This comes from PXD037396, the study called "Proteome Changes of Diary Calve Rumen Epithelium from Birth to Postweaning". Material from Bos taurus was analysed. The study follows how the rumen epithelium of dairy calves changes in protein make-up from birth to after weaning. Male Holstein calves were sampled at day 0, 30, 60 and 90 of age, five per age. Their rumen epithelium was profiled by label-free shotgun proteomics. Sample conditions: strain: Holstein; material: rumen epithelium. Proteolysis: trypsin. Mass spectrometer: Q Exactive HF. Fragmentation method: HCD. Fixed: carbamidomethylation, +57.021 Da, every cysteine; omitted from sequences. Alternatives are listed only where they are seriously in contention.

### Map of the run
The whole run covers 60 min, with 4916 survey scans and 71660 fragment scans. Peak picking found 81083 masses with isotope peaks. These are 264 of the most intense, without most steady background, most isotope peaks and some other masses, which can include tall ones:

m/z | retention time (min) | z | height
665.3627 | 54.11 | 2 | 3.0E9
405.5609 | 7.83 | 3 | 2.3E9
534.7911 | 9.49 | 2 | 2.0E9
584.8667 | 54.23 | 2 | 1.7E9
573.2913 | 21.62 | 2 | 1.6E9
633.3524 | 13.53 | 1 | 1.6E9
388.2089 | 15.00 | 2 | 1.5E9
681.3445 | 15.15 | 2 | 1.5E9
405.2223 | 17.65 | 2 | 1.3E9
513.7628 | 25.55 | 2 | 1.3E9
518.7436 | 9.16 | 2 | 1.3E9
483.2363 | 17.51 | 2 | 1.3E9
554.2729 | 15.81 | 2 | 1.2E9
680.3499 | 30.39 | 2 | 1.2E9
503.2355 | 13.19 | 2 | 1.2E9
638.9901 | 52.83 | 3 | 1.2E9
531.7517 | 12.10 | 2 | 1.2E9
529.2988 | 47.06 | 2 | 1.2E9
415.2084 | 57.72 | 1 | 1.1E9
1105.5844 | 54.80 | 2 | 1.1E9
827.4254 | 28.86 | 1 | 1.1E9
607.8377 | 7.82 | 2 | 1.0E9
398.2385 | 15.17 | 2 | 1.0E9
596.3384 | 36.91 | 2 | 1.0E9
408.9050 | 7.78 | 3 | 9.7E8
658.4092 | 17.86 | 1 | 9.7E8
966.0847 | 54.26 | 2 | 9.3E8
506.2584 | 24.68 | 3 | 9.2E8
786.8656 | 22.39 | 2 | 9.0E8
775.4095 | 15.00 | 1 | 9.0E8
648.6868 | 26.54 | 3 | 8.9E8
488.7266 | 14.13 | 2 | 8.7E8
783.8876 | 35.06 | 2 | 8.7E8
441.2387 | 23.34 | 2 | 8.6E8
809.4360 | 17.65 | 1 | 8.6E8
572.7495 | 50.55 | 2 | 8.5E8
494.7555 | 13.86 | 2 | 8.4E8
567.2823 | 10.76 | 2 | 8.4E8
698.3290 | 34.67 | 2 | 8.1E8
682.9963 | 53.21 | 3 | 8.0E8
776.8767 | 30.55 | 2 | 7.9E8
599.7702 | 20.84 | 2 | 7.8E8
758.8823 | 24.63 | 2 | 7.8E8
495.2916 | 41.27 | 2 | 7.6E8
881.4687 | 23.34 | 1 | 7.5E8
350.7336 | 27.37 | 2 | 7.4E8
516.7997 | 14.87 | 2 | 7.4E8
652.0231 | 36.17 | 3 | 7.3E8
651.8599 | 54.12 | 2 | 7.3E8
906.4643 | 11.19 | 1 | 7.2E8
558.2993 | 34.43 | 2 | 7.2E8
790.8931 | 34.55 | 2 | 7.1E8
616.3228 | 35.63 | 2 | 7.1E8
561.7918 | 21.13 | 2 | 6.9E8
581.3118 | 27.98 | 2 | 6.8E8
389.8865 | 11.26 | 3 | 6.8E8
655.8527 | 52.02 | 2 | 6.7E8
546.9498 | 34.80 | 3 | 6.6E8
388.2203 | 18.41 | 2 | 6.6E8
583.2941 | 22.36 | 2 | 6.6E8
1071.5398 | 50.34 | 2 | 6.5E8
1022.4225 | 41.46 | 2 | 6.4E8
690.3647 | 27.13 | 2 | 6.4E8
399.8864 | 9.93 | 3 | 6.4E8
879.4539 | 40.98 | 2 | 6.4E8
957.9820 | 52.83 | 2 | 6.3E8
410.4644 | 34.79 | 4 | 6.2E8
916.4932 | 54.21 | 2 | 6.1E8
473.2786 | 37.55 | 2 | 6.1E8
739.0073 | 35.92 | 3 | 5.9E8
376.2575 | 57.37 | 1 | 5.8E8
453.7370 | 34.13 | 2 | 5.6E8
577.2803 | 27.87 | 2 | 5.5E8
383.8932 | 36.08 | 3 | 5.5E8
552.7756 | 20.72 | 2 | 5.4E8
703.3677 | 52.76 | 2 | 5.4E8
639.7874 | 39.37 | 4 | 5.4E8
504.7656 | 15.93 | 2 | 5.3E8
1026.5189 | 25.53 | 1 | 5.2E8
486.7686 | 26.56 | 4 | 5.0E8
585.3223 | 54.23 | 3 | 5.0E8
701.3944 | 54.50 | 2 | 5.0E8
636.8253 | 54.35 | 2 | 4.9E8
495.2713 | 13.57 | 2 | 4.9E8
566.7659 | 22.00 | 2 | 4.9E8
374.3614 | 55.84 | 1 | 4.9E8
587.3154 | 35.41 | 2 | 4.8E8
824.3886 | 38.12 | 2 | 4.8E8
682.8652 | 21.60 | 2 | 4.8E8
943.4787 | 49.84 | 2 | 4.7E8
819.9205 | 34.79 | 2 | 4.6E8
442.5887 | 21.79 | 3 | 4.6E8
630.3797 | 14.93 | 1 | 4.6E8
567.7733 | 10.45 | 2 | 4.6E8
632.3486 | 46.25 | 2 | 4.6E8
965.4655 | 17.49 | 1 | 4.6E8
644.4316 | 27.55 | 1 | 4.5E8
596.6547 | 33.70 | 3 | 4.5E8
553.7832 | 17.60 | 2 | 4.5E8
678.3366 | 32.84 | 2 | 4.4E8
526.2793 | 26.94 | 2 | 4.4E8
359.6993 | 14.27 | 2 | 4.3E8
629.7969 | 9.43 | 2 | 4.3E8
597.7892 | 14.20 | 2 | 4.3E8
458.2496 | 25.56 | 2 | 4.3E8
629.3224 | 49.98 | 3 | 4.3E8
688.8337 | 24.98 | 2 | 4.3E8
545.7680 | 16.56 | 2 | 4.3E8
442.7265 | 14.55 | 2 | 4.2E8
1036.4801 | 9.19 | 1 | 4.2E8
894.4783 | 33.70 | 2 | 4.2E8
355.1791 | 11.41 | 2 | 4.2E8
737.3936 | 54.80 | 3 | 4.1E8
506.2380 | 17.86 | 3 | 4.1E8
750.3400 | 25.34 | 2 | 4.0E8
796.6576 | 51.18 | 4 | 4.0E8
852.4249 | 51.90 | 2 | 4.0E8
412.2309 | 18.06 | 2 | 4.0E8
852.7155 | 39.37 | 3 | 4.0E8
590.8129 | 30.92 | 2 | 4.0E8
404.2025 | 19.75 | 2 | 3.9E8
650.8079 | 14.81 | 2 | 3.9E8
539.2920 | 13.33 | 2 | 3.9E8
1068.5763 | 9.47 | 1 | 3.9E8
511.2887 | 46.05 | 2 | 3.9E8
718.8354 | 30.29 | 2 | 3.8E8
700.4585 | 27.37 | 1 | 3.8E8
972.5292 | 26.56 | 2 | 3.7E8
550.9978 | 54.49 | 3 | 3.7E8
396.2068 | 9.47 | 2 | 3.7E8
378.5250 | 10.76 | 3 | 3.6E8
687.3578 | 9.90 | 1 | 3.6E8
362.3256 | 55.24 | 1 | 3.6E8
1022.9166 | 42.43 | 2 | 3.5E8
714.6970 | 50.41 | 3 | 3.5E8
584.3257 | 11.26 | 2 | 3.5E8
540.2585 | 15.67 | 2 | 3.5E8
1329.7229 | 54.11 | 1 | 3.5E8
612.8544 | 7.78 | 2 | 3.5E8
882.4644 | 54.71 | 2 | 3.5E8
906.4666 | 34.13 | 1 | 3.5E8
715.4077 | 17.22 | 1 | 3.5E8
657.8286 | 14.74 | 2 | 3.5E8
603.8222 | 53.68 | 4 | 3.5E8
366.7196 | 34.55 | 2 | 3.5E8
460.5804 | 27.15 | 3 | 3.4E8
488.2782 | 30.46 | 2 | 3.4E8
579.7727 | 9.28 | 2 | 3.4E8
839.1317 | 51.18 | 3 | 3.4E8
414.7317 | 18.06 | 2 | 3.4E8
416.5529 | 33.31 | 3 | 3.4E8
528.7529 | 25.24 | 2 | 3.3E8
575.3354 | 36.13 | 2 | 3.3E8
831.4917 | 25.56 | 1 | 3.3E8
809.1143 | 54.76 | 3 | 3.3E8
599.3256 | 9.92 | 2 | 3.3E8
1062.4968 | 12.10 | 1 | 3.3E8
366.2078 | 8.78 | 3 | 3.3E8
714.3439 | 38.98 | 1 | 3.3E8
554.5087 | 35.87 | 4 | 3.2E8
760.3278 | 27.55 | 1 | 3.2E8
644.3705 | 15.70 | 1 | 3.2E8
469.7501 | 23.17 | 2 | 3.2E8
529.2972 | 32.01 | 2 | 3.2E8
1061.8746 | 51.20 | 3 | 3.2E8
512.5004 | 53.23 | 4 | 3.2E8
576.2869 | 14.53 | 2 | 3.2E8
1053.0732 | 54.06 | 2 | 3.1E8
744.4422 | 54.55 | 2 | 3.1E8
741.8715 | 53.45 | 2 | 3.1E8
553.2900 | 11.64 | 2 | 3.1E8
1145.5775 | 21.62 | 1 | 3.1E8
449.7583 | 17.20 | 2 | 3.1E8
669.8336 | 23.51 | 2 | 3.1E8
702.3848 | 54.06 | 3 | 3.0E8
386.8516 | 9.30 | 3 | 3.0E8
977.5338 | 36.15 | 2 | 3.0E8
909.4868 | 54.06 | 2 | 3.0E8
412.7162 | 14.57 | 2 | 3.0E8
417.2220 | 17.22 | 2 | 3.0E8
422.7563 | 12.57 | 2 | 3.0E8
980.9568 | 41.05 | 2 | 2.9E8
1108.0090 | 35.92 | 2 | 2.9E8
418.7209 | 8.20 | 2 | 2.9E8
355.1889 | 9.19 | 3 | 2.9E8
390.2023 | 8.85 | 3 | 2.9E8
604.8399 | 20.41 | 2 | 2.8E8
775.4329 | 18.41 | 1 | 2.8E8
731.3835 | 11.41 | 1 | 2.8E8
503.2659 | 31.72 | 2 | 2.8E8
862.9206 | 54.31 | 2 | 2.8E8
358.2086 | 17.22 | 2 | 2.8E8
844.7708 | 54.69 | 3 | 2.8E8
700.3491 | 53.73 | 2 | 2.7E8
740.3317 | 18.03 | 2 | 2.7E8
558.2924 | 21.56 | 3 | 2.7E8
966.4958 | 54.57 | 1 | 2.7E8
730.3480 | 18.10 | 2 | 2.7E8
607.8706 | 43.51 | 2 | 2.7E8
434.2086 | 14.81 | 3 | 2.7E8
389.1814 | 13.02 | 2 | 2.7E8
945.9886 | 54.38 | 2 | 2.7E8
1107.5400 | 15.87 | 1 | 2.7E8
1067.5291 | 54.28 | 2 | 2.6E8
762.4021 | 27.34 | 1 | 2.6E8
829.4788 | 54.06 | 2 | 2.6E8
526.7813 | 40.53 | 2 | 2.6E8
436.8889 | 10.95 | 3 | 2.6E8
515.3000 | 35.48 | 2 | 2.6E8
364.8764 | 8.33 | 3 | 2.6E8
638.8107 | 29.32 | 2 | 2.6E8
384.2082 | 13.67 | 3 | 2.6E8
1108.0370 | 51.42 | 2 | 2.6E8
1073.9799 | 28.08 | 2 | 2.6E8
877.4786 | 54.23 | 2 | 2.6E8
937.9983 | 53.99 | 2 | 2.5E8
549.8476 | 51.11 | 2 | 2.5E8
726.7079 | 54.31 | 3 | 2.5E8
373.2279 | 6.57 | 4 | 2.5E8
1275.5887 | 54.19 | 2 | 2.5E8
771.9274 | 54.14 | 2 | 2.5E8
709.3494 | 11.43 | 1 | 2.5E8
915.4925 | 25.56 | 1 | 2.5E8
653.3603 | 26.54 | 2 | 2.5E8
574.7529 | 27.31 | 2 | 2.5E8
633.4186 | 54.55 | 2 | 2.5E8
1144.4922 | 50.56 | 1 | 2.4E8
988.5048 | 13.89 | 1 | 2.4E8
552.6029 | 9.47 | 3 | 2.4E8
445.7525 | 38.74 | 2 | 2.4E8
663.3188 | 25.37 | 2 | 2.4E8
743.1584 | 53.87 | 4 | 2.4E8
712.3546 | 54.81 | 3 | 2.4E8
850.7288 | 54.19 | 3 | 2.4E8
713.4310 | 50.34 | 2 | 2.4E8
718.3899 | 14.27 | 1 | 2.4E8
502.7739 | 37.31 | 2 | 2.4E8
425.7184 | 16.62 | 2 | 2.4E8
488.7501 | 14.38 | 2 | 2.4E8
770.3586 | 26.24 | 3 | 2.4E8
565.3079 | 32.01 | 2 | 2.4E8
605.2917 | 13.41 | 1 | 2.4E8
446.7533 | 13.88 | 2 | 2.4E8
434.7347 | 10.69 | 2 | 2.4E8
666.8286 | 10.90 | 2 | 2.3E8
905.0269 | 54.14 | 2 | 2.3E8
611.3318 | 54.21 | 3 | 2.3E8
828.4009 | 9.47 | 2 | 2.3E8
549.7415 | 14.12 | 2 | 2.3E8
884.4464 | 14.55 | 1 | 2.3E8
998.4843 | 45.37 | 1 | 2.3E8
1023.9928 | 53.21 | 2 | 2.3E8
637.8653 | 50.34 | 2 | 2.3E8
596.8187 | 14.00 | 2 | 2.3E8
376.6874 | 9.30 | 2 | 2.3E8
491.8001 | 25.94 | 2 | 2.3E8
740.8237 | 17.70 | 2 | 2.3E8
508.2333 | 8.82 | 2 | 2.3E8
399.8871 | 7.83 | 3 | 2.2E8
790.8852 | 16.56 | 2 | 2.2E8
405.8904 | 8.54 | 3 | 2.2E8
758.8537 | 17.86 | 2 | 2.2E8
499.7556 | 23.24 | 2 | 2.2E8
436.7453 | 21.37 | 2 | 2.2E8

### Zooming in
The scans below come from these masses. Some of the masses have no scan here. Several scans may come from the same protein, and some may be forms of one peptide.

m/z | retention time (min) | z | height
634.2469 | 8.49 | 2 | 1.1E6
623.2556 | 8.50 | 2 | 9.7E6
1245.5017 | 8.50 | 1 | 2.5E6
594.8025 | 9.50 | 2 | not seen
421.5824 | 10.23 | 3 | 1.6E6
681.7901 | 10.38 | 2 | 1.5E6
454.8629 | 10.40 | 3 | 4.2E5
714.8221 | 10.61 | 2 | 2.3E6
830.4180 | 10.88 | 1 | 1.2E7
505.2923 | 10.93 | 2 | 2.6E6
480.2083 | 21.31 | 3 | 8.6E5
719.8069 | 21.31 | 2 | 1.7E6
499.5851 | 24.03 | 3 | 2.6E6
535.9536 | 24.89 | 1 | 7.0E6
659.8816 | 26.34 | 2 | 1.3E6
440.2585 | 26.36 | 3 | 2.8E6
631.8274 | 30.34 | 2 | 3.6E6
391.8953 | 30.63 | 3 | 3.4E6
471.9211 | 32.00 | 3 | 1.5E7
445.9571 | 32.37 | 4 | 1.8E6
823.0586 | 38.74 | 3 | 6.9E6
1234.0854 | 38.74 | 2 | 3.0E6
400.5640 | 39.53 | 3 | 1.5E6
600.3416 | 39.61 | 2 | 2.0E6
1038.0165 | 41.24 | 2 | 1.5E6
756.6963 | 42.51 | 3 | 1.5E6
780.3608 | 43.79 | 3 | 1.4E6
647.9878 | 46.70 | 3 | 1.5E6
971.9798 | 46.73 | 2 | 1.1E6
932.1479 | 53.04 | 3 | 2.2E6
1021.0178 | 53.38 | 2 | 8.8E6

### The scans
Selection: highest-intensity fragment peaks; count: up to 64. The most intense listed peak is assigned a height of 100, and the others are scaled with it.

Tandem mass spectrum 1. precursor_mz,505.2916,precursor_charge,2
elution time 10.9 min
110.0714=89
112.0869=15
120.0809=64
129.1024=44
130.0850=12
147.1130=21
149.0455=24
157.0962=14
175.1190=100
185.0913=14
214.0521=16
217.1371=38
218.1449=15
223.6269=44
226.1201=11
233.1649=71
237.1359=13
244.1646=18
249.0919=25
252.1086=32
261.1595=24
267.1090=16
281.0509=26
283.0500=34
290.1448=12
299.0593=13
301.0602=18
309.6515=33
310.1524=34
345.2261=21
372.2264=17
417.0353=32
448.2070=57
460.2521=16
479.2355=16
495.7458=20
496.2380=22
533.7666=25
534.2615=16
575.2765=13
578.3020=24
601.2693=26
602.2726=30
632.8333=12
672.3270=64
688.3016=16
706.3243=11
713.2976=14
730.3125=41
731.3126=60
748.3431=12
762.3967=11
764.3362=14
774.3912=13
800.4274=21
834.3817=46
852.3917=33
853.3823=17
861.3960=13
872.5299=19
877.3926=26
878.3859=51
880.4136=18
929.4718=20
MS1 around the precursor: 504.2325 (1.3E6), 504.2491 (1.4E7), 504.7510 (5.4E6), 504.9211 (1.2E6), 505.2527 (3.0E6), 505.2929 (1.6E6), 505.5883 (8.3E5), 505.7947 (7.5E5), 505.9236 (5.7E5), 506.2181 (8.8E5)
Peptide call: HNVQVLTAK
How sure: 0.70
Source protein: Chondroitin sulfate proteoglycan 4 (CSPG4, F1MY84), if the peptide is right
Fragment assignments: 110.0714 -> immonium H | 129.1024 -> y1-18 | 130.0850 -> y1-17 | 147.1130 -> y1 | 252.1086 -> b2 | 479.2355 -> b4 | 578.3020 -> b5 | 872.5299 -> y8

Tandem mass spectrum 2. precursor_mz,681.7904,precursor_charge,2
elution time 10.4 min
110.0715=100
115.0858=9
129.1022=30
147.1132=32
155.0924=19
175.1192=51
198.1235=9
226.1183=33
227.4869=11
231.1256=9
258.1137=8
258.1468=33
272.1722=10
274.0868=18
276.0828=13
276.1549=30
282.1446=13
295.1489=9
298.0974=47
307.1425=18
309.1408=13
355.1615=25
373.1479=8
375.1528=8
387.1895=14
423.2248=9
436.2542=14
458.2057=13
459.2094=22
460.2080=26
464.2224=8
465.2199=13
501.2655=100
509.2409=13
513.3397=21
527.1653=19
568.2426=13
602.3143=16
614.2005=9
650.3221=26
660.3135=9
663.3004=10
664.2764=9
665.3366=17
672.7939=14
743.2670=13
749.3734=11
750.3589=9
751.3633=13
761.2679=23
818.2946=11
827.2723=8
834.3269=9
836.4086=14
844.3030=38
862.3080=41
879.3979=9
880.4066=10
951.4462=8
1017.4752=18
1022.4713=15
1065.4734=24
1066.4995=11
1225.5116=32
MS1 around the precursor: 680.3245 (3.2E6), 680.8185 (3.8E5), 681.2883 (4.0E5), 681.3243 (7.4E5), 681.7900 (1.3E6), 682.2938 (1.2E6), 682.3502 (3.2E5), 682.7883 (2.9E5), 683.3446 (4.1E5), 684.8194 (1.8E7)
Peptide call: HCNDSFTPQEK
How sure: 0.99
Source protein: Oxygen-dependent coproporphyrinogen-III oxidase, mitochondrial (CPOX, E1BKY9)
Fragment assignments: 110.0715 -> immonium H | 129.1022 -> y1-18 | 147.1132 -> y1 | 198.1235 -> int. PQ-28 | 226.1183 -> int. PQ | 258.1468 -> y2-18 | 276.1549 -> y2 | 298.0974 -> b2 | 355.1615 -> int. PQE | 387.1895 -> y3-17 | 501.2655 -> y4 | 527.1653 -> b4 | 602.3143 -> y5 | 614.2005 -> b5 | 672.7939 -> precursor-18(2+) | 743.2670 -> b6-18 | 749.3734 -> y6 | 761.2679 -> b6 | 836.4086 -> y7 | 844.3030 -> b7-18 | 862.3080 -> b7 | 951.4462 -> y8 | 1065.4734 -> y9 | 1225.5116 -> y10

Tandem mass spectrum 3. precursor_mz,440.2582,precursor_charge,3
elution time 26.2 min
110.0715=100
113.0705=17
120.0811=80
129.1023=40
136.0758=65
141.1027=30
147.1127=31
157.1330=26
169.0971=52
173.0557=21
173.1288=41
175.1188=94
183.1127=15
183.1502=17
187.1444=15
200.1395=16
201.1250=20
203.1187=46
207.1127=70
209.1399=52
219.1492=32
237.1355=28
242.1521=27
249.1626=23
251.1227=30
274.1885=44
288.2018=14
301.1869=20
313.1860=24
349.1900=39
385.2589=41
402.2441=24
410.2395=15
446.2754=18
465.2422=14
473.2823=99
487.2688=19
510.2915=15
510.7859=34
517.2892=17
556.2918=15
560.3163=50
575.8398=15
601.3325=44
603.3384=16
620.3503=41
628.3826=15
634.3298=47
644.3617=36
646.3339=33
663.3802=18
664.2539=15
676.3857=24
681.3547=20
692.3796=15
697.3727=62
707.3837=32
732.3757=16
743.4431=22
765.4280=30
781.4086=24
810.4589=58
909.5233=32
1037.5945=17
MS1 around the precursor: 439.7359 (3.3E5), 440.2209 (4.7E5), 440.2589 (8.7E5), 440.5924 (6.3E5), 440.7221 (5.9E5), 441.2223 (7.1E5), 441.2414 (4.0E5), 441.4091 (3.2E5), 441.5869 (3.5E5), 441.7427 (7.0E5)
Peptide call: PAIQVLHNTGLR
How sure: 0.99
Source protein: Chondroitin sulfate proteoglycan 4 (CSPG4, F1MY84)
Fragment assignments: 110.0715 -> immonium H | 141.1027 -> a2 | 169.0971 -> b2 | 175.1188 -> y1 | 288.2018 -> y2 | 313.1860 -> int. AIQ | 349.1900 -> y6(2+) | 410.2395 -> b4 | 446.2754 -> y4 | 510.2915 -> y9-18(2+) | 510.7859 -> y9-17(2+) | 560.3163 -> y5 | 575.8398 -> y10(2+) | 697.3727 -> y6 | 810.4589 -> y7 | 909.5233 -> y8 | 1037.5945 -> y9

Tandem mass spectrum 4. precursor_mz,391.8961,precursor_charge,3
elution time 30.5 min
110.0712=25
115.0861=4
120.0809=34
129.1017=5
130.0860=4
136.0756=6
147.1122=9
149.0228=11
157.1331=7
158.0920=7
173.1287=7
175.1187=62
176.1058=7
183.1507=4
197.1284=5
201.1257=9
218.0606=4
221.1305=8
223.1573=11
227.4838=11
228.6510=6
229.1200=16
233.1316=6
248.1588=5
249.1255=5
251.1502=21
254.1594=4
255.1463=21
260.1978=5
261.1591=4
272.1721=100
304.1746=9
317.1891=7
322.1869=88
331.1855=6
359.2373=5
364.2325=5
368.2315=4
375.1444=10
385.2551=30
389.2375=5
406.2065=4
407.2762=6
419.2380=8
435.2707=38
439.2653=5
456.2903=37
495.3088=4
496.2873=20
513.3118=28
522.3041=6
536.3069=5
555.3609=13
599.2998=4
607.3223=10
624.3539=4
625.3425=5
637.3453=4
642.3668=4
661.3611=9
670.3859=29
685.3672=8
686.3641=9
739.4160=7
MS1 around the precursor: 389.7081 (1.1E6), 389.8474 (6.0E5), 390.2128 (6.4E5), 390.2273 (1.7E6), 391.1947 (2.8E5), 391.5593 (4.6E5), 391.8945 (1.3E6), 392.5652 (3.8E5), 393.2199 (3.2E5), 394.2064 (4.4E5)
Peptide call: ALHIPEQLPR
How sure: 0.99
Source protein: Lysosomal protective protein (CTSA, Q3MI05)
Fragment assignments: 110.0712 -> immonium H | 157.1331 -> a2 | 158.0920 -> y1-17 | 175.1187 -> y1 | 223.1573 -> int. LH-28 | 251.1502 -> int. LH | 254.1594 -> y2-18 | 255.1463 -> y2-17 | 272.1721 -> y2 | 304.1746 -> b3-18 | 322.1869 -> b3 | 331.1855 -> b6(2+) | 364.2325 -> int. LHI | 368.2315 -> y3-17 | 385.2551 -> y3 | 407.2762 -> a4 | 435.2707 -> b4 | 496.2873 -> y4-17 | 513.3118 -> y4 | 624.3539 -> y5-18 | 642.3668 -> y5 | 661.3611 -> b6 | 739.4160 -> y6

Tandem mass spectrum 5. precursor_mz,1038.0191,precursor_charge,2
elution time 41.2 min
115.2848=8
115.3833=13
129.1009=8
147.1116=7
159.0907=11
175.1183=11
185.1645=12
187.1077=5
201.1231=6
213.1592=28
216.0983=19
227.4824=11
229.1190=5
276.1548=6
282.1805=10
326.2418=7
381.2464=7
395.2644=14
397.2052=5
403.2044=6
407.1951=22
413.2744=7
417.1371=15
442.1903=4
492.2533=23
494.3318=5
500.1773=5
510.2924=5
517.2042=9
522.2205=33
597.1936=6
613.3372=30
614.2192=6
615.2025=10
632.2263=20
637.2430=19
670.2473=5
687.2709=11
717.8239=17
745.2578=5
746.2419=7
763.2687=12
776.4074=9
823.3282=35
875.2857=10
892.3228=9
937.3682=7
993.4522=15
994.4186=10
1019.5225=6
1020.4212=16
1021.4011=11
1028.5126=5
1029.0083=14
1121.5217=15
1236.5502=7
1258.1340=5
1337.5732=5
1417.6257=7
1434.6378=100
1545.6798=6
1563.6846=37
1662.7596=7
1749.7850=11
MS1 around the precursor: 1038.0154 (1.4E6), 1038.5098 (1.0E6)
Peptide call: VLLSVEPTDQGCYPLNNR
How sure: 0.99
Source protein: Filamin-binding LIM protein 1 (FBLIM1, Q1JQB5)
Fragment assignments: 175.1183 -> y1 | 185.1645 -> a2 | 187.1077 -> int. SV | 201.1231 -> int. LS | 213.1592 -> b2 | 229.1190 -> int. VE | 326.2418 -> b3 | 395.2644 -> b4-18 | 403.2044 -> y3 | 413.2744 -> b4 | 442.1903 -> int. PTDQ | 494.3318 -> b5-18 | 613.3372 -> y5 | 717.8239 -> y12(2+) | 776.4074 -> y6 | 993.4522 -> y8 | 1029.0083 -> precursor-18(2+) | 1121.5217 -> y9 | 1236.5502 -> y10 | 1337.5732 -> y11 | 1417.6257 -> y12-17 | 1434.6378 -> y12 | 1545.6798 -> y13-18 | 1563.6846 -> y13 | 1662.7596 -> y14 | 1749.7850 -> y15

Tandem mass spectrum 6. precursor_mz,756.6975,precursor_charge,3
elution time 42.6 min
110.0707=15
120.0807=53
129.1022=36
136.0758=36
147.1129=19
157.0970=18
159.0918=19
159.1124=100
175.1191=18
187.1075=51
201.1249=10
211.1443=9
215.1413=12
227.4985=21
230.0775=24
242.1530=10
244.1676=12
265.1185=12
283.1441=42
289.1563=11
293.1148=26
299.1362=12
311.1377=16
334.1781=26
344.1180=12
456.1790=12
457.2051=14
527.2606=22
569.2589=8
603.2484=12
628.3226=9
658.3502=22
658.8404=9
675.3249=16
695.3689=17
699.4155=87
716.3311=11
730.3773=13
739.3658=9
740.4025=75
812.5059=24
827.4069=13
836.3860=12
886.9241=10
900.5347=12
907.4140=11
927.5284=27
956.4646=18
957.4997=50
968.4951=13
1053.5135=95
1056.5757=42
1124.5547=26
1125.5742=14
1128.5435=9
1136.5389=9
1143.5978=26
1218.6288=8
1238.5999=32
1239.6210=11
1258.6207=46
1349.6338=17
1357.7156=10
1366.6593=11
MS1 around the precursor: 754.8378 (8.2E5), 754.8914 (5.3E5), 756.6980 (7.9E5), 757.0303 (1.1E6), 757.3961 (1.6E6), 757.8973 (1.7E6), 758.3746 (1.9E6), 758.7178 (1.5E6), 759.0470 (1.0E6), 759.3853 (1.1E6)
Peptide call: SVFYYEIQNAPEQACHLAK
How sure: 0.99
Source protein: 14-3-3 protein gamma (YWHAG, P68252)
Fragment assignments: 110.0707 -> immonium H | 120.0807 -> immonium F | 129.1022 -> y1-18 | 136.0758 -> immonium Y | 147.1129 -> y1 | 159.1124 -> a2 | 187.1075 -> b2 | 201.1249 -> y2-17 | 334.1781 -> b3 | 456.1790 -> int. YYE | 527.2606 -> y9(2+) | 569.2589 -> int. YYEI | 603.2484 -> int. FYYE | 628.3226 -> y5 | 675.3249 -> y12-17(2+) | 956.4646 -> y8 | 1053.5135 -> y9 | 1124.5547 -> y10 | 1238.5999 -> y11 | 1349.6338 -> y12-17 | 1366.6593 -> y12

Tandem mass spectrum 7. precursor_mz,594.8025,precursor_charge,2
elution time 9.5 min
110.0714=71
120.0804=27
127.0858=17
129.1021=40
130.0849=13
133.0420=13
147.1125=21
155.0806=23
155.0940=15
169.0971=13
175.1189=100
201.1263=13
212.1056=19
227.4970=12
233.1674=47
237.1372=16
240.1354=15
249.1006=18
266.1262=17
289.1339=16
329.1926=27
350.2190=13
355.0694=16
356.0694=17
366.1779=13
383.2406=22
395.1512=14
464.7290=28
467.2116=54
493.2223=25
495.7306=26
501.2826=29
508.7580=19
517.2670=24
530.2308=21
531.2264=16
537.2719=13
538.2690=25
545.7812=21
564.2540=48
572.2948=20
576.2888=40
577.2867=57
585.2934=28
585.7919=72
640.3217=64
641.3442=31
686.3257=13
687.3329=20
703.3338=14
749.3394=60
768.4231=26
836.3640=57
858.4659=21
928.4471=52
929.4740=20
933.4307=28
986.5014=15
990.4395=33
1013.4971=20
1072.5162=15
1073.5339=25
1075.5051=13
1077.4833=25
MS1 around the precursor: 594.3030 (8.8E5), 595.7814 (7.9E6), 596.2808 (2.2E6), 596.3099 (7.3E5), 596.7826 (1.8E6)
Peptide call: LFCKPCHVK
How sure: 0.99
Source protein: Filamin-binding LIM protein 1 (FBLIM1, Q1JQB5)
Fragment assignments: 110.0714 -> immonium H | 120.0804 -> immonium F | 129.1021 -> y1-18 | 130.0849 -> y1-17 | 133.0420 -> immonium C(cam) | 147.1125 -> y1 | 233.1674 -> a2 | 383.2406 -> y3 | 395.1512 -> int. PCH | 464.7290 -> y7(2+) | 538.2690 -> y8(2+) | 585.7919 -> precursor-18(2+) | 640.3217 -> y5 | 768.4231 -> y6 | 928.4471 -> y7 | 1075.5051 -> y8
Another precursor seems to contribute: LSGPSGQAGTCR [z=2] - 175.1189 -> y1 | 493.2223 -> y4 | 564.2540 -> y5 | 749.3394 -> y7 | 836.3640 -> y8 | 990.4395 -> y10

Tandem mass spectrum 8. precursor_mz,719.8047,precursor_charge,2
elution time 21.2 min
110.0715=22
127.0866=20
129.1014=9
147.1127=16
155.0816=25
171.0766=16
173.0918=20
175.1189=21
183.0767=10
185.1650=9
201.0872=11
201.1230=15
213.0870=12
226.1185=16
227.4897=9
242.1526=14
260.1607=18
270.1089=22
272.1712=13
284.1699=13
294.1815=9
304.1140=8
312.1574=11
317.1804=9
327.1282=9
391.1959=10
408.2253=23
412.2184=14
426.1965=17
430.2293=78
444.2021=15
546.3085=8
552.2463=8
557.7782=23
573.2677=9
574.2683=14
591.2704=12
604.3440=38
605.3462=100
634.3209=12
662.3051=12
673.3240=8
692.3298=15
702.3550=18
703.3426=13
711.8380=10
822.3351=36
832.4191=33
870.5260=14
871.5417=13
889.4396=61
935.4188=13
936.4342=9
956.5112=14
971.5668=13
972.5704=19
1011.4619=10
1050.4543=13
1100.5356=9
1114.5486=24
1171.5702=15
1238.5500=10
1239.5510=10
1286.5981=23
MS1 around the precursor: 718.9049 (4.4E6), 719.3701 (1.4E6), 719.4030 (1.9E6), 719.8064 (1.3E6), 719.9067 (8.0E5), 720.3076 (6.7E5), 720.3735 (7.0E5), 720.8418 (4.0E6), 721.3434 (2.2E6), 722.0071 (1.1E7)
Peptide call: EASTDICAFCHK
How sure: 0.99
Source protein: Filamin-binding LIM protein 1 (FBLIM1, Q1JQB5)
Fragment assignments: 110.0715 -> immonium H | 129.1014 -> y1-18 | 147.1127 -> y1 | 173.0918 -> a2 | 183.0767 -> b2-18 | 201.0872 -> b2 | 270.1089 -> b3-18 | 284.1699 -> y2 | 444.2021 -> y3 | 591.2704 -> y4 | 662.3051 -> y5 | 822.3351 -> y6 | 935.4188 -> y7 | 1050.4543 -> y8 | 1238.5500 -> y10 | 1239.5510 -> y10 13C

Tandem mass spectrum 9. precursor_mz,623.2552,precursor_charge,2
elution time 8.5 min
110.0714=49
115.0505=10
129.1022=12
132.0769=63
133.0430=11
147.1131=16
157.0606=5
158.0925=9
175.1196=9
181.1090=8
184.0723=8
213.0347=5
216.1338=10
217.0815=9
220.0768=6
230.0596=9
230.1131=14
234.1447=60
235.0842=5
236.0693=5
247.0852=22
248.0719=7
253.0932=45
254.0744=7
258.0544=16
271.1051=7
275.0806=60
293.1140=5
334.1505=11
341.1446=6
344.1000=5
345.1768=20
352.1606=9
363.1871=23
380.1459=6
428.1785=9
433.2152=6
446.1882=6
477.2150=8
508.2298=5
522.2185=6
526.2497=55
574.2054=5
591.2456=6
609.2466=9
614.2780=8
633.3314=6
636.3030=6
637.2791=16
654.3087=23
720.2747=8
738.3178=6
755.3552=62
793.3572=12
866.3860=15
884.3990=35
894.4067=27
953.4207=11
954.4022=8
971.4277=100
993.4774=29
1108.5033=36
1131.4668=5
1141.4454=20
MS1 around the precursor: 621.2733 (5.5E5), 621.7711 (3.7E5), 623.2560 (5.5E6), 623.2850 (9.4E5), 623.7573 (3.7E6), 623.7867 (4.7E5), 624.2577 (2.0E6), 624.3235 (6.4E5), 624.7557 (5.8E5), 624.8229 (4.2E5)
Peptide call: NCSETQYESK
How sure: 0.99
Source protein: a variant or close relative of 14-3-3 protein gamma (YWHAG, P68252)
Fragment assignments: 129.1022 -> y1-18 | 133.0430 -> immonium C(cam) | 147.1131 -> y1 | 216.1338 -> y2-18 | 217.0815 -> int. SE | 220.0768 -> int. CS-28 | 230.0596 -> int. CS-18 | 230.1131 -> int. TQ | 234.1447 -> y2 | 247.0852 -> a2 | 248.0719 -> int. CS | 258.0544 -> b2-17 | 275.0806 -> b2 | 293.1140 -> int. YE | 344.1000 -> b3-18 | 345.1768 -> y3-18 | 363.1871 -> y3 | 380.1459 -> int. YES | 446.1882 -> int. SETQ | 477.2150 -> y8-18(2+) | 522.2185 -> int. ETQY | 526.2497 -> y4 | 636.3030 -> y5-18 | 637.2791 -> y5-17 | 654.3087 -> y5 | 755.3552 -> y6 | 866.3860 -> y7-18 | 884.3990 -> y7 | 953.4207 -> y8-18 | 954.4022 -> y8-17 | 971.4277 -> y8 | 1131.4668 -> y9
Another precursor seems to contribute: HDVTCTVSGGGR [z=2] - 175.1196 -> y1 | 253.0932 -> b2 | 352.1606 -> b3 | 433.2152 -> y5 | 633.3314 -> y7 | 793.3572 -> y8 | 894.4067 -> y9 | 993.4774 -> y10 | 1108.5033 -> y11

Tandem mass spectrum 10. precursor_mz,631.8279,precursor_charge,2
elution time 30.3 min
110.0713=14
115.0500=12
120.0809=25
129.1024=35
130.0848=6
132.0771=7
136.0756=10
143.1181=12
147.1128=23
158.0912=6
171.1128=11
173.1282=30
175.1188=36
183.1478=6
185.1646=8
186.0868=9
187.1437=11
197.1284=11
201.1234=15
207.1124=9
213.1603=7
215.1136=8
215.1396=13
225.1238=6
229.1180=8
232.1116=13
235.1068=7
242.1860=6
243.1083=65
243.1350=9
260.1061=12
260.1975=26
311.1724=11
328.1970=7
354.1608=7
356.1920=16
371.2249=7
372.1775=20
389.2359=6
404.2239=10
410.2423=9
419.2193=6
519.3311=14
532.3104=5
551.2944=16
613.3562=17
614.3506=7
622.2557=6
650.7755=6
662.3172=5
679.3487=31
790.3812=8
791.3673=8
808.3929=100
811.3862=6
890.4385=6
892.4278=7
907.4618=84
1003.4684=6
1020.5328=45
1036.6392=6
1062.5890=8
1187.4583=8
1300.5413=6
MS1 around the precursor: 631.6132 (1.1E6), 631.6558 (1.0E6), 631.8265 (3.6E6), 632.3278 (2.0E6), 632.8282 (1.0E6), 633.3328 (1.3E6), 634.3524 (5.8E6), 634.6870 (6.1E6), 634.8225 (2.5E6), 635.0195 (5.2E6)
Peptide call: GGQLVEQFTQR
How sure: 0.99
Source protein: Chondroitin sulfate proteoglycan 4 (CSPG4, F1MY84)
Fragment assignments: 115.0500 -> b2 | 120.0809 -> immonium F | 158.0912 -> y1-17 | 175.1188 -> y1 | 185.1646 -> int. LV-28 | 186.0868 -> int. GQ | 201.1234 -> int. VE-28 | 213.1603 -> int. LV | 215.1136 -> a3 | 229.1180 -> int. VE | 243.1083 -> b3 | 328.1970 -> a4 | 356.1920 -> b4 | 404.2239 -> y3 | 551.2944 -> y4 | 679.3487 -> y5 | 790.3812 -> y6-18 | 791.3673 -> y6-17 | 808.3929 -> y6 | 890.4385 -> y7-17 | 907.4618 -> y7

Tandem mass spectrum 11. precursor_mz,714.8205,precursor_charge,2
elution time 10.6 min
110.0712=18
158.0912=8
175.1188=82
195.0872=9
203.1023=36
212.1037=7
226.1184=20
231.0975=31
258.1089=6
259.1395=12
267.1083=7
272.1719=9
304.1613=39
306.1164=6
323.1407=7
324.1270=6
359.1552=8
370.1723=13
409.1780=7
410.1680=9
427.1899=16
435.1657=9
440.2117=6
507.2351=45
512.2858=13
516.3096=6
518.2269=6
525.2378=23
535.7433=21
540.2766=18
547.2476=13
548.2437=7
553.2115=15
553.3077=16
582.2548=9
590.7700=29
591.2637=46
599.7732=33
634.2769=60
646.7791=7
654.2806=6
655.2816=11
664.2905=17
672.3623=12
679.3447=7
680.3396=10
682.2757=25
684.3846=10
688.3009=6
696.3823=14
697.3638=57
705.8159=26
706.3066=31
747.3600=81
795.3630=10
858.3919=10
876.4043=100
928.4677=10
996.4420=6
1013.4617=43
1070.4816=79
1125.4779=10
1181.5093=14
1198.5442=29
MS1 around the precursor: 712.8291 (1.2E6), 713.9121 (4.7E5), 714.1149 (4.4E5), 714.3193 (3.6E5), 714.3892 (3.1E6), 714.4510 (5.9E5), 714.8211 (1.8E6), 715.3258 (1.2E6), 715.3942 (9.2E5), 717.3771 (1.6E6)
Peptide call: TEQGHELSNEER
How sure: 0.99
Source protein: 14-3-3 protein beta/alpha (YWHAB, P68250)
Fragment assignments: 110.0712 -> immonium H | 158.0912 -> y1-17 | 175.1188 -> y1 | 195.0872 -> int. GH | 203.1023 -> a2 | 231.0975 -> b2 | 258.1089 -> int. EQ | 267.1083 -> int. HE | 304.1613 -> y2 | 306.1164 -> int. GHE-18 | 324.1270 -> int. GHE | 359.1552 -> b3 | 507.2351 -> y8(2+) | 535.7433 -> y9(2+) | 547.2476 -> y4 | 590.7700 -> y10-18(2+) | 591.2637 -> y10-17(2+) | 599.7732 -> y10(2+) | 634.2769 -> y5 | 654.2806 -> a6 | 664.2905 -> y11(2+) | 682.2757 -> b6 | 705.8159 -> precursor-18(2+) | 706.3066 -> precursor-17(2+) | 747.3600 -> y6 | 795.3630 -> b7 | 858.3919 -> y7-18 | 876.4043 -> y7 | 996.4420 -> b9 | 1013.4617 -> y8 | 1070.4816 -> y9 | 1125.4779 -> b10 | 1181.5093 -> y10-17 | 1198.5442 -> y10

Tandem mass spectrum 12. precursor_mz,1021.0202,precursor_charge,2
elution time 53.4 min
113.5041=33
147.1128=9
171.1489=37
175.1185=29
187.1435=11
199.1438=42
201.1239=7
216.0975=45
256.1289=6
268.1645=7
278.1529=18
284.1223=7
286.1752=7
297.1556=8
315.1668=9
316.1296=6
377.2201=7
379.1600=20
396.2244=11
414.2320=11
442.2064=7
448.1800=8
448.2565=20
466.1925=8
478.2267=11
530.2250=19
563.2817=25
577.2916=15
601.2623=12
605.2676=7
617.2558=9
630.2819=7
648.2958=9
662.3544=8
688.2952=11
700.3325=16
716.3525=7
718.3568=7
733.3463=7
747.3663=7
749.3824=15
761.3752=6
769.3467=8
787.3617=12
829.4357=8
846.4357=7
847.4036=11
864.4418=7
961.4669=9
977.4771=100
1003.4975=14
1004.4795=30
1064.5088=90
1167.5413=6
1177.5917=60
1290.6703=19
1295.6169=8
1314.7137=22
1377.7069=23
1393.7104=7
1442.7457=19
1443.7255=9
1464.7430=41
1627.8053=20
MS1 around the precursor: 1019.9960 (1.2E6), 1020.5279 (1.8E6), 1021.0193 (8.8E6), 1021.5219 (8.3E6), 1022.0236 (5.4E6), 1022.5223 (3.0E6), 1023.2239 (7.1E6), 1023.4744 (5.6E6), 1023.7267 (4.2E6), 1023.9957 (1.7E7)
Peptide call: VVSQYSSLLSPMSVDAVMK
How sure: 0.99
Source protein: T-complex protein 1 subunit delta (CCT4, Q2T9X2)
Fragment assignments: 147.1128 -> y1 | 171.1489 -> a2 | 199.1438 -> b2 | 201.1239 -> int. SL | 216.0975 -> int. SQ | 268.1645 -> b3-18 | 278.1529 -> y2 | 286.1752 -> b3 | 297.1556 -> int. VSQ-18 | 315.1668 -> int. VSQ | 316.1296 -> int. SPM | 377.2201 -> y3 | 379.1600 -> int. SQY | 396.2244 -> b4-18 | 414.2320 -> b4 | 448.2565 -> y4 | 466.1925 -> int. SQYS | 478.2267 -> int. VSQY | 530.2250 -> int. PMSVD | 563.2817 -> y5 | 577.2916 -> b5 | 601.2623 -> int. PMSVDA | 662.3544 -> y6 | 733.3463 -> b7-18 | 749.3824 -> y7 | 846.4357 -> b8-18 | 864.4418 -> b8 | 977.4771 -> y9 | 1064.5088 -> y10 | 1177.5917 -> y11 | 1290.6703 -> y12 | 1377.7069 -> y13 | 1464.7430 -> y14 | 1627.8053 -> y15

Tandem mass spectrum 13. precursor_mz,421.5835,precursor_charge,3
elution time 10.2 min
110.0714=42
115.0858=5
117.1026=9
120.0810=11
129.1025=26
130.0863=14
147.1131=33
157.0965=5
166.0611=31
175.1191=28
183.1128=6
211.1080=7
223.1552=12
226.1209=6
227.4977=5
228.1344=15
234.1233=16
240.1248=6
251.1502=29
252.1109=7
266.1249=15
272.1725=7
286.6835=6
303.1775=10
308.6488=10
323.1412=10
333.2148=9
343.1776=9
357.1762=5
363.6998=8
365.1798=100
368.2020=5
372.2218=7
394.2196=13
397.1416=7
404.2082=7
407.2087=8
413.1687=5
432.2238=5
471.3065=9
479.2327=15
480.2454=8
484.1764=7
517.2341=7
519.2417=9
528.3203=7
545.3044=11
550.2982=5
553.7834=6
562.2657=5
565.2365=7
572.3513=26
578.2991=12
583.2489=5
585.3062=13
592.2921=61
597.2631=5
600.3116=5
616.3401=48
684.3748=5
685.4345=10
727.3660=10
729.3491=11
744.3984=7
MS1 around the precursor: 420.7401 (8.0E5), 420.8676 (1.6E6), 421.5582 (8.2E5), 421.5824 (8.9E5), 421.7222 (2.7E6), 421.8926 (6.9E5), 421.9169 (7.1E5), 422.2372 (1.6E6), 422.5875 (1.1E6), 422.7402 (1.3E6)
Peptide call: HNVQVLTAKPR
How sure: 0.99
Source protein: Chondroitin sulfate proteoglycan 4 (CSPG4, F1MY84)
Fragment assignments: 110.0714 -> immonium H | 175.1191 -> y1 | 240.1248 -> b4(2+) | 252.1109 -> b2 | 272.1725 -> y2 | 286.6835 -> y5(2+) | 471.3065 -> y4 | 479.2327 -> b4 | 572.3513 -> y5 | 578.2991 -> b5 | 685.4345 -> y6

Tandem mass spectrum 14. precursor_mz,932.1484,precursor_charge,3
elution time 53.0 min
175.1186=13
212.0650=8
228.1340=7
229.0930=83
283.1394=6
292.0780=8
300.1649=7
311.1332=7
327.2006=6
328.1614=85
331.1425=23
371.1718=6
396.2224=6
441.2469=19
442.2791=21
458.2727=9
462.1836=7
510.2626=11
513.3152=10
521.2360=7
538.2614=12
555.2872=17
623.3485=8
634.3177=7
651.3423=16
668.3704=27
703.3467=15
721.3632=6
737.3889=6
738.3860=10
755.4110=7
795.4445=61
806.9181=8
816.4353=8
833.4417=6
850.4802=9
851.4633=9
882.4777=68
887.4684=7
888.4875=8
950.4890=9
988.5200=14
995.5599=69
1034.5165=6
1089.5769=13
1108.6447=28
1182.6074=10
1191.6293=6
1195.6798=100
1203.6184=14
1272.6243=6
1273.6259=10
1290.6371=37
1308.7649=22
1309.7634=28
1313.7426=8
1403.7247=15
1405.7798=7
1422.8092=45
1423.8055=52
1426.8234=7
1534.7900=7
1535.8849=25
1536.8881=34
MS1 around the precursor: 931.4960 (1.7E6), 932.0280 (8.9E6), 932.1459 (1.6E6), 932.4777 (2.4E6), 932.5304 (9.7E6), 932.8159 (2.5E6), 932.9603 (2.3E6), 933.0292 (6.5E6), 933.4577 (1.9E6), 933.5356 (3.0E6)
Peptide call: LGLEVGRPEGSSPGPTGDSLTLELWAR
How sure: 0.60
Source protein: Chondroitin sulfate proteoglycan 4 (CSPG4, F1MY84), if the peptide is right
Fragment assignments: 175.1186 -> y1 | 721.3632 -> y13-17(2+) | 806.9181 -> y15(2+) | 888.4875 -> y7 | 1182.6074 -> b12 | 1191.6293 -> y23(2+) | 1203.6184 -> y10 | 1534.7900 -> b16

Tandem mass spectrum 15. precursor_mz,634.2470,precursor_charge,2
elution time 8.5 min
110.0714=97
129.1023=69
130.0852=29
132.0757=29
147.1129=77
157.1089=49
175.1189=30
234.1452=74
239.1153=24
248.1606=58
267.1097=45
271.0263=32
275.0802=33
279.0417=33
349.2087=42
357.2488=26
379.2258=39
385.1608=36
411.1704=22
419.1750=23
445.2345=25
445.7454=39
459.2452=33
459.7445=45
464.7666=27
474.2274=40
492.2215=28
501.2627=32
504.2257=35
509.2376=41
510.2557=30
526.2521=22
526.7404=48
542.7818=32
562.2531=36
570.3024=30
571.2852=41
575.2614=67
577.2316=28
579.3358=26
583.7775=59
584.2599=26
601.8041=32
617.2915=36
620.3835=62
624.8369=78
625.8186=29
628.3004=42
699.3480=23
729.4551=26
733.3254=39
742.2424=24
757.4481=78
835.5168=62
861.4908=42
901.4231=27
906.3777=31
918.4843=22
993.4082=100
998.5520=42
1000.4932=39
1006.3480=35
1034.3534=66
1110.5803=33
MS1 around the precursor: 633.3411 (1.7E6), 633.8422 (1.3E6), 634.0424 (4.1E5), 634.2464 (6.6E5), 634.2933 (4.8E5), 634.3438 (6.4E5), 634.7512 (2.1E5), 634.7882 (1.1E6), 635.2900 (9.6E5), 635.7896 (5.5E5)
Compared with scan 9, this peptide measures about 21.98 Da heavier. The peaks in common include scan 9's b2, y1, y2 and y4. Moved by the same mass: that scan's y7 to 906.3777, y8 to 993.4082.
Peptide call: NCSETQYESK and a sodium ion in place of a proton (+21.982 Da), position not fixed by the fragments
How sure: 0.90
Source protein: a variant or close relative of 14-3-3 protein gamma (YWHAG, P68252)
Fragment assignments: 129.1023 -> y1-18 | 130.0852 -> y1-17 | 147.1129 -> y1 | 234.1452 -> y2 | 275.0802 -> b2 | 526.2521 -> y4 | 577.2316 -> y9(2+) | 742.2424 -> b6 | 906.3777 -> y7 | 993.4082 -> y8 | 1034.3534 -> b8

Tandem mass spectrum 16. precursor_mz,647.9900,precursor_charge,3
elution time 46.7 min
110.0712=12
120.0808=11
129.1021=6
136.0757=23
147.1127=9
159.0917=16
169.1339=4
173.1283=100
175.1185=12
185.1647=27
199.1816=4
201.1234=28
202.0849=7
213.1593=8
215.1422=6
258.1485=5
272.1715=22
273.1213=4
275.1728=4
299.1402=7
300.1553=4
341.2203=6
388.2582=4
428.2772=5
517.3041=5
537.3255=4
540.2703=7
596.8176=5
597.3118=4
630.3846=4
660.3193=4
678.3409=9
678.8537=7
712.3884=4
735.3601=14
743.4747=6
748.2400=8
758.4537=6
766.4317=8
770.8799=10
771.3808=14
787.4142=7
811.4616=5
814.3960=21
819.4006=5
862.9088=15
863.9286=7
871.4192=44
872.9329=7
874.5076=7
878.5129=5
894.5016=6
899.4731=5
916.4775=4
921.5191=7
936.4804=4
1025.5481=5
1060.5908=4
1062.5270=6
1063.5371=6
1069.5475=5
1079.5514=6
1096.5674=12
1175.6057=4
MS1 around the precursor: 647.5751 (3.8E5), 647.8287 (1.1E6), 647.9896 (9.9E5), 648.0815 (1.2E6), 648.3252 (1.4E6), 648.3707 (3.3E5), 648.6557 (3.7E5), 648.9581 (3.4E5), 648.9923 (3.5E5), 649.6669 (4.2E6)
Peptide call: SLNSANYLYEVMERPR
How sure: 0.99
Source protein: Chondroitin sulfate proteoglycan 4 (CSPG4, F1MY84)
Fragment assignments: 136.0757 -> immonium Y | 173.1283 -> a2 | 175.1185 -> y1 | 201.1234 -> b2 | 272.1715 -> y2 | 273.1213 -> int. NSA | 428.2772 -> y3 | 540.2703 -> y8(2+) | 596.8176 -> y9(2+) | 678.3409 -> y10(2+) | 735.3601 -> y11(2+) | 770.8799 -> y12(2+) | 771.3808 -> y12(2+) 13C | 787.4142 -> y6 | 814.3960 -> y13(2+) | 862.9088 -> y14-17(2+) | 871.4192 -> y14(2+) | 916.4775 -> y7 | 1175.6057 -> y9-17

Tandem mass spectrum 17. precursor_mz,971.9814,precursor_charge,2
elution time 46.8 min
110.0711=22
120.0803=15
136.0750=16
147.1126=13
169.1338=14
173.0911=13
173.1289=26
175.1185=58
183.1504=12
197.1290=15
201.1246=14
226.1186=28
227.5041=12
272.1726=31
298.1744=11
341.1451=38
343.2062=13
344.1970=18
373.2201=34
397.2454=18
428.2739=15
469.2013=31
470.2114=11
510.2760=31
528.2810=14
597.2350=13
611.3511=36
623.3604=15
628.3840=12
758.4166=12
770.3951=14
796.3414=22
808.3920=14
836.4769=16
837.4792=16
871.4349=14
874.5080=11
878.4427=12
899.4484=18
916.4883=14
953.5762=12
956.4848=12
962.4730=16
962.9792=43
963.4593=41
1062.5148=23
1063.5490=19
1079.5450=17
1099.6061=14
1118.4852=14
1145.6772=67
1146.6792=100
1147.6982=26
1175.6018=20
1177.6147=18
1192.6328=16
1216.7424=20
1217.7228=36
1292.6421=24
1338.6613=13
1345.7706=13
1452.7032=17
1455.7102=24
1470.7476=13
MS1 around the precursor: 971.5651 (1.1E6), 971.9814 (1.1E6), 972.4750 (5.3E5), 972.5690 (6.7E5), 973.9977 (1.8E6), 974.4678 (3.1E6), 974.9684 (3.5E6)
Peptide call: SLNSANYLYEVMERPR at M+1
How sure: 0.90
Source protein: Chondroitin sulfate proteoglycan 4 (CSPG4, F1MY84)
Fragment assignments: 136.0750 -> immonium Y | 173.1289 -> a2 | 175.1185 -> y1 | 201.1246 -> b2 | 272.1726 -> y2 | 428.2739 -> y3 | 770.3951 -> y6-17 | 871.4349 -> y14(2+) | 899.4484 -> y7-17 | 916.4883 -> y7 | 962.4730 -> precursor-18(2+) | 962.9792 -> precursor-17(2+) | 1062.5148 -> y8-17 | 1079.5450 -> y8 | 1175.6018 -> y9-17 | 1192.6328 -> y9 | 1338.6613 -> y10-17 | 1452.7032 -> y11-17

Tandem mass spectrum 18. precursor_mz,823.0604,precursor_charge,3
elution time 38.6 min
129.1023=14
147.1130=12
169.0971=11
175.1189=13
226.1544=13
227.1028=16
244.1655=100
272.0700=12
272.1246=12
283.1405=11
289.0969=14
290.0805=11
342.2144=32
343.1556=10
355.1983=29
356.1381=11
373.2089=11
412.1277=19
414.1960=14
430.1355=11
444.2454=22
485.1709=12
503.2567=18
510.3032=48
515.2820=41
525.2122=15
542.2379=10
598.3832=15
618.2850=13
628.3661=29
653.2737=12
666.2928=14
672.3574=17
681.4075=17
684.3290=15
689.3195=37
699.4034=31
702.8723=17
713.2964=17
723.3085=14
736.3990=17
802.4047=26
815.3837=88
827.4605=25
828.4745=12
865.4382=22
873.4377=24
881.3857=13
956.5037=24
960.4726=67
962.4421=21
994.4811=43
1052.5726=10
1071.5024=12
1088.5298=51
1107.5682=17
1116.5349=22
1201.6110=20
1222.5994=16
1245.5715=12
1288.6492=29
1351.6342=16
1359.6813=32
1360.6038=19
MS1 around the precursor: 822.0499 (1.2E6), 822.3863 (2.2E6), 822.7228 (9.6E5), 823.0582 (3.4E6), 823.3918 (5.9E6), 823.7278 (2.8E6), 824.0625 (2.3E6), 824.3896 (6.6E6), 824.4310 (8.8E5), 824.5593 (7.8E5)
Peptide call: KAAAPAPEEELDECEQALAAEPK
How sure: 0.99
Source protein: Elongation factor 1-gamma (EEF1G, Q3SZV3)
Fragment assignments: 129.1023 -> y1-18 | 147.1130 -> y1 | 169.0971 -> int. AP | 226.1544 -> y2-18 | 227.1028 -> int. PE | 244.1655 -> y2 | 272.0700 -> int. EC-18 | 272.1246 -> int. AAE | 290.0805 -> int. EC | 342.2144 -> b4 | 355.1983 -> y3-18 | 373.2089 -> y3 | 444.2454 -> y4 | 510.3032 -> b6 | 515.2820 -> y5 | 628.3661 -> y6 | 653.2737 -> int. PAPEEE | 699.4034 -> y7 | 713.2964 -> int. PEEELD | 736.3990 -> b8 | 827.4605 -> y8 | 865.4382 -> b9 | 956.5037 -> y9 | 994.4811 -> b10 | 1107.5682 -> b11 | 1116.5349 -> y10 | 1222.5994 -> b12 | 1245.5715 -> y11 | 1351.6342 -> b13 | 1360.6038 -> y12
Another precursor seems to contribute: QCATLQAAIADAEQR [z=2] - 175.1189 -> y1 | 289.0969 -> b2 | 503.2567 -> y4 | 618.2850 -> y5 | 689.3195 -> y6 | 802.4047 -> y7 | 873.4377 -> y8

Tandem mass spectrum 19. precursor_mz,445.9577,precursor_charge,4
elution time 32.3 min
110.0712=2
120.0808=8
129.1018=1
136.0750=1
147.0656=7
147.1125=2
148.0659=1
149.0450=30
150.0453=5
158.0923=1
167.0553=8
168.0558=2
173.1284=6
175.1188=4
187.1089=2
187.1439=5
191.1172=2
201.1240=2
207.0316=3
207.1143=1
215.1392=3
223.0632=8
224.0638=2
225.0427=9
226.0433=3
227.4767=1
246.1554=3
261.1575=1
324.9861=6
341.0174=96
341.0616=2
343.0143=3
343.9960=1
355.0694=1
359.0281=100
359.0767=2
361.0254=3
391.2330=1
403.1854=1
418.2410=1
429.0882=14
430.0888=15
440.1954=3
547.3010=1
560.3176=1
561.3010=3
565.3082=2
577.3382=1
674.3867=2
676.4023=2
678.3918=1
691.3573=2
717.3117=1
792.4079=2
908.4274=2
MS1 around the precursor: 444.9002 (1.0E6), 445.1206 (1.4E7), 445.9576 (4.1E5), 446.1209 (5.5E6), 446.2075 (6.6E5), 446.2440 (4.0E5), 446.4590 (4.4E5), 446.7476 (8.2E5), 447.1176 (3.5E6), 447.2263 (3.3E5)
Peptide call: FSLSDGEHSSAGHFFR
How sure: 0.60
Source protein: Chondroitin sulfate proteoglycan 4 (CSPG4, F1MY84), if the peptide is right
Fragment assignments: 110.0712 -> immonium H | 120.0808 -> immonium F | 158.0923 -> y1-17 | 175.1188 -> y1 | 207.1143 -> a2 | 717.3117 -> y13(2+) | 908.4274 -> y8

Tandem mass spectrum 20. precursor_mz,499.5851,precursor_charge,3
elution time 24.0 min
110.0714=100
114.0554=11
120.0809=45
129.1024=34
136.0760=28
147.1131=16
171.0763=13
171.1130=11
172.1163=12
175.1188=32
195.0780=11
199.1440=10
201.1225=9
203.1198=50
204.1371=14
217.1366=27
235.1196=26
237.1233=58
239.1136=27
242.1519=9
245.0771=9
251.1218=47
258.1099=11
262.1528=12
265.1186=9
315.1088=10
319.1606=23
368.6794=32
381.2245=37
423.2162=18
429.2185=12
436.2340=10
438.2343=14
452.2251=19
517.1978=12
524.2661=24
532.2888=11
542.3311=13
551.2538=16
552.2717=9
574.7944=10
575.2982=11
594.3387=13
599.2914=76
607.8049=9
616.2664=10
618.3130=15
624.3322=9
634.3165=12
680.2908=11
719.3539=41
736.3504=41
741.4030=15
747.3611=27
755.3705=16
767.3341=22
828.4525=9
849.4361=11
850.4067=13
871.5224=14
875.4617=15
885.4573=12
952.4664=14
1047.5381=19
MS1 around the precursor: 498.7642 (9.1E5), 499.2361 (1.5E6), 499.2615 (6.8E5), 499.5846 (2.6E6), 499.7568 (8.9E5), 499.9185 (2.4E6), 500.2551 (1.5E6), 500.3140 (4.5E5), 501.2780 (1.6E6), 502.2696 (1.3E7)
Peptide call: NPHTPTIHFNYR
How sure: 0.99
Source protein: Oxygen-dependent coproporphyrinogen-III oxidase, mitochondrial (CPOX, E1BKY9)
Fragment assignments: 110.0714 -> immonium H | 120.0809 -> immonium F | 136.0760 -> immonium Y | 175.1188 -> y1 | 195.0780 -> b2-17 | 368.6794 -> y5(2+) | 429.2185 -> y10(3+) | 452.2251 -> y3 | 524.2661 -> y8(2+) | 574.7944 -> y9(2+) | 575.2982 -> y9(2+) 13C | 599.2914 -> y4 | 634.3165 -> y10-18(2+) | 736.3504 -> y5 | 849.4361 -> y6 | 1047.5381 -> y8

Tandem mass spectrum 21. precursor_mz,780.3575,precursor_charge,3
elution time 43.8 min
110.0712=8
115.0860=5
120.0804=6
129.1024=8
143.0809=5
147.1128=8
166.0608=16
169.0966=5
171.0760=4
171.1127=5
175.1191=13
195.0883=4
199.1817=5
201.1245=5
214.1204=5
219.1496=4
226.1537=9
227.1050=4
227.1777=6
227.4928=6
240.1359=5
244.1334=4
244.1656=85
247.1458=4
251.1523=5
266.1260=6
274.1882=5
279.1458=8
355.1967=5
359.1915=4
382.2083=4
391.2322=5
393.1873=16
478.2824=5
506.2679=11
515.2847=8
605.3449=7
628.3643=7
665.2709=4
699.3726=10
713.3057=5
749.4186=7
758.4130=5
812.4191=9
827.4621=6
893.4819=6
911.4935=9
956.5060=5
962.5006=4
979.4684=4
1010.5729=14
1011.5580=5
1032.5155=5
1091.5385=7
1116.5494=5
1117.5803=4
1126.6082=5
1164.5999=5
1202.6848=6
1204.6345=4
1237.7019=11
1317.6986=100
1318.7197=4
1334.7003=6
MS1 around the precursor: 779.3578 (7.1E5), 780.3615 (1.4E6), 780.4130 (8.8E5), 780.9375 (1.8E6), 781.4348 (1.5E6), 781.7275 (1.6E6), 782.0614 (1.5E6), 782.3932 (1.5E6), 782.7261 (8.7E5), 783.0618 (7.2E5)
Against scan 18, this peptide measures about 128.11 Da lighter. Shared peaks include scan 18's y1, y2, y5, y6, y8, y9 and y10. Moved by the same mass: that scan's b11 to 979.4684 (b10 here).
Peptide call: AAAPAPEEELDECEQALAAEPK
How sure: 0.99
Source protein: Elongation factor 1-gamma (EEF1G, Q3SZV3)
Fragment assignments: 115.0860 -> a2 | 129.1024 -> y1-18 | 143.0809 -> b2 | 147.1128 -> y1 | 214.1204 -> b3 | 226.1537 -> y2-18 | 240.1359 -> int. AAP | 244.1656 -> y2 | 355.1967 -> y3-18 | 382.2083 -> b5 | 515.2847 -> y5 | 628.3643 -> y6 | 827.4621 -> y8 | 956.5060 -> y9 | 979.4684 -> b10 | 1116.5494 -> y10

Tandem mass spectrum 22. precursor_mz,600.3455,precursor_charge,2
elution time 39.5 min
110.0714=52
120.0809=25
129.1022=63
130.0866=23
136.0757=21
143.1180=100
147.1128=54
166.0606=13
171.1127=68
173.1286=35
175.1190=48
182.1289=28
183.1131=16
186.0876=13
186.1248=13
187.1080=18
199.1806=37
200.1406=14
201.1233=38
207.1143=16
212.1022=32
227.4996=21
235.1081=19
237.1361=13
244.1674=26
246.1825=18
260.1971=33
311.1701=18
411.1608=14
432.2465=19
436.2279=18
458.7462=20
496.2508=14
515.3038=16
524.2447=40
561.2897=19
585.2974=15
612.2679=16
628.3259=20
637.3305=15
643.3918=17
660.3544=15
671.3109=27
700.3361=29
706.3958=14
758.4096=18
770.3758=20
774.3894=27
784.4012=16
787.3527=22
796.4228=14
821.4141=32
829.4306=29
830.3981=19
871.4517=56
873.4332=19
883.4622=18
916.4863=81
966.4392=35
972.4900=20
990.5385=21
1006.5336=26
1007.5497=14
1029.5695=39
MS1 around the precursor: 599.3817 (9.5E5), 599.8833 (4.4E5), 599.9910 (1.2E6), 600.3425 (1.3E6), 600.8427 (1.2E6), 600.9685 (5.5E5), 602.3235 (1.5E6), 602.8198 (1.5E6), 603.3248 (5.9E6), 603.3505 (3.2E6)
Peptide call: GILSADHLFVK
How sure: 0.99
Source protein: Chondroitin sulfate proteoglycan 4 (CSPG4, F1MY84)
Fragment assignments: 110.0714 -> immonium H | 120.0809 -> immonium F | 129.1022 -> y1-18 | 130.0866 -> y1-17 | 143.1180 -> a2 | 147.1128 -> y1 | 171.1127 -> b2 | 246.1825 -> y2 | 411.1608 -> int. SADH | 458.7462 -> y8(2+) | 643.3918 -> y5 | 758.4096 -> y6 | 916.4863 -> y8 | 1029.5695 -> y9

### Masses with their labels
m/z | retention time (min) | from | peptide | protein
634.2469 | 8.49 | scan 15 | NCSETQYESK, carrying a sodium ion in place of a proton (+21.982 Da) at an undetermined site | a variant or close relative of YWHAG
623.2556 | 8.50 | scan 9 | NCSETQYESK | a variant or close relative of YWHAG
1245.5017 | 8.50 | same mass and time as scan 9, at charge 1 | NCSETQYESK | a variant or close relative of YWHAG
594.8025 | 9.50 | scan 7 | LFCKPCHVK | FBLIM1
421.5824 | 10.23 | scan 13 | HNVQVLTAKPR | CSPG4
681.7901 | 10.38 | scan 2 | HCNDSFTPQEK | CPOX
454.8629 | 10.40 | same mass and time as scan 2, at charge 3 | HCNDSFTPQEK | CPOX
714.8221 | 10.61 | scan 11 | TEQGHELSNEER | YWHAB
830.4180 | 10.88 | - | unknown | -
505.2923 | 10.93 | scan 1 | HNVQVLTAK (uncertain) | CSPG4, if the peptide is right
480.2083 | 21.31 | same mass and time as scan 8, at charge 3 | EASTDICAFCHK | FBLIM1
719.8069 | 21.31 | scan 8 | EASTDICAFCHK | FBLIM1
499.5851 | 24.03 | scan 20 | NPHTPTIHFNYR | CPOX
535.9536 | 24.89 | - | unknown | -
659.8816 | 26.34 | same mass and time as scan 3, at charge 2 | PAIQVLHNTGLR | CSPG4
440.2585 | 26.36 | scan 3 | PAIQVLHNTGLR | CSPG4
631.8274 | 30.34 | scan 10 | GGQLVEQFTQR | CSPG4
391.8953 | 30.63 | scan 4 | ALHIPEQLPR | CTSA
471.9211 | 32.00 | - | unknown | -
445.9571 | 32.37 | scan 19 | FSLSDGEHSSAGHFFR (uncertain) | CSPG4, if the peptide is right
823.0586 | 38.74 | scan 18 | KAAAPAPEEELDECEQALAAEPK | EEF1G
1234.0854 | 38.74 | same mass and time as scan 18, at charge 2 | KAAAPAPEEELDECEQALAAEPK | EEF1G
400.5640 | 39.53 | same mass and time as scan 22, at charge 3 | GILSADHLFVK | CSPG4
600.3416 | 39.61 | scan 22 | GILSADHLFVK | CSPG4
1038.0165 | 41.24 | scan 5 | VLLSVEPTDQGCYPLNNR | FBLIM1
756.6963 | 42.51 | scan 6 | SVFYYEIQNAPEQACHLAK | YWHAG
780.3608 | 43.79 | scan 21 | AAAPAPEEELDECEQALAAEPK | EEF1G
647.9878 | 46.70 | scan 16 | SLNSANYLYEVMERPR | CSPG4
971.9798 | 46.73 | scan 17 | SLNSANYLYEVMERPR at M+1 | CSPG4
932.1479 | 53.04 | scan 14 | LGLEVGRPEGSSPGPTGDSLTLELWAR (uncertain) | CSPG4, if the peptide is right
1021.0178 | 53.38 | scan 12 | VVSQYSSLLSPMSVDAVMK | CCT4

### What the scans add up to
- Scans 2 and 20: 2 peptides of Oxygen-dependent coproporphyrinogen-III oxidase, mitochondrial (CPOX, E1BKY9). These scans cover residues 246-257 and 367-377 of its 449 residues.
- Scans 3, 10, 13, 16, 17 and 22: 5 peptides of Chondroitin sulfate proteoglycan 4 (CSPG4, F1MY84). These scans cover residues 658-669, 912-938, 2103-2113 and 2252-2262 of its 2319 residues. Scans 1, 14 and 19 may belong here too.
- Scans 5, 7 and 8: 3 peptides of Filamin-binding LIM protein 1 (FBLIM1, Q1JQB5). These scans cover residues 182-193 and 345-371 of its 378 residues.
- Scans 6, 9 and 15: 2 peptides of 14-3-3 protein gamma (YWHAG, P68252) or of its close relatives.
- Scans 18 and 21: 2 peptides of Elongation factor 1-gamma (EEF1G, Q3SZV3). These scans cover residues 256-278 of its 440 residues.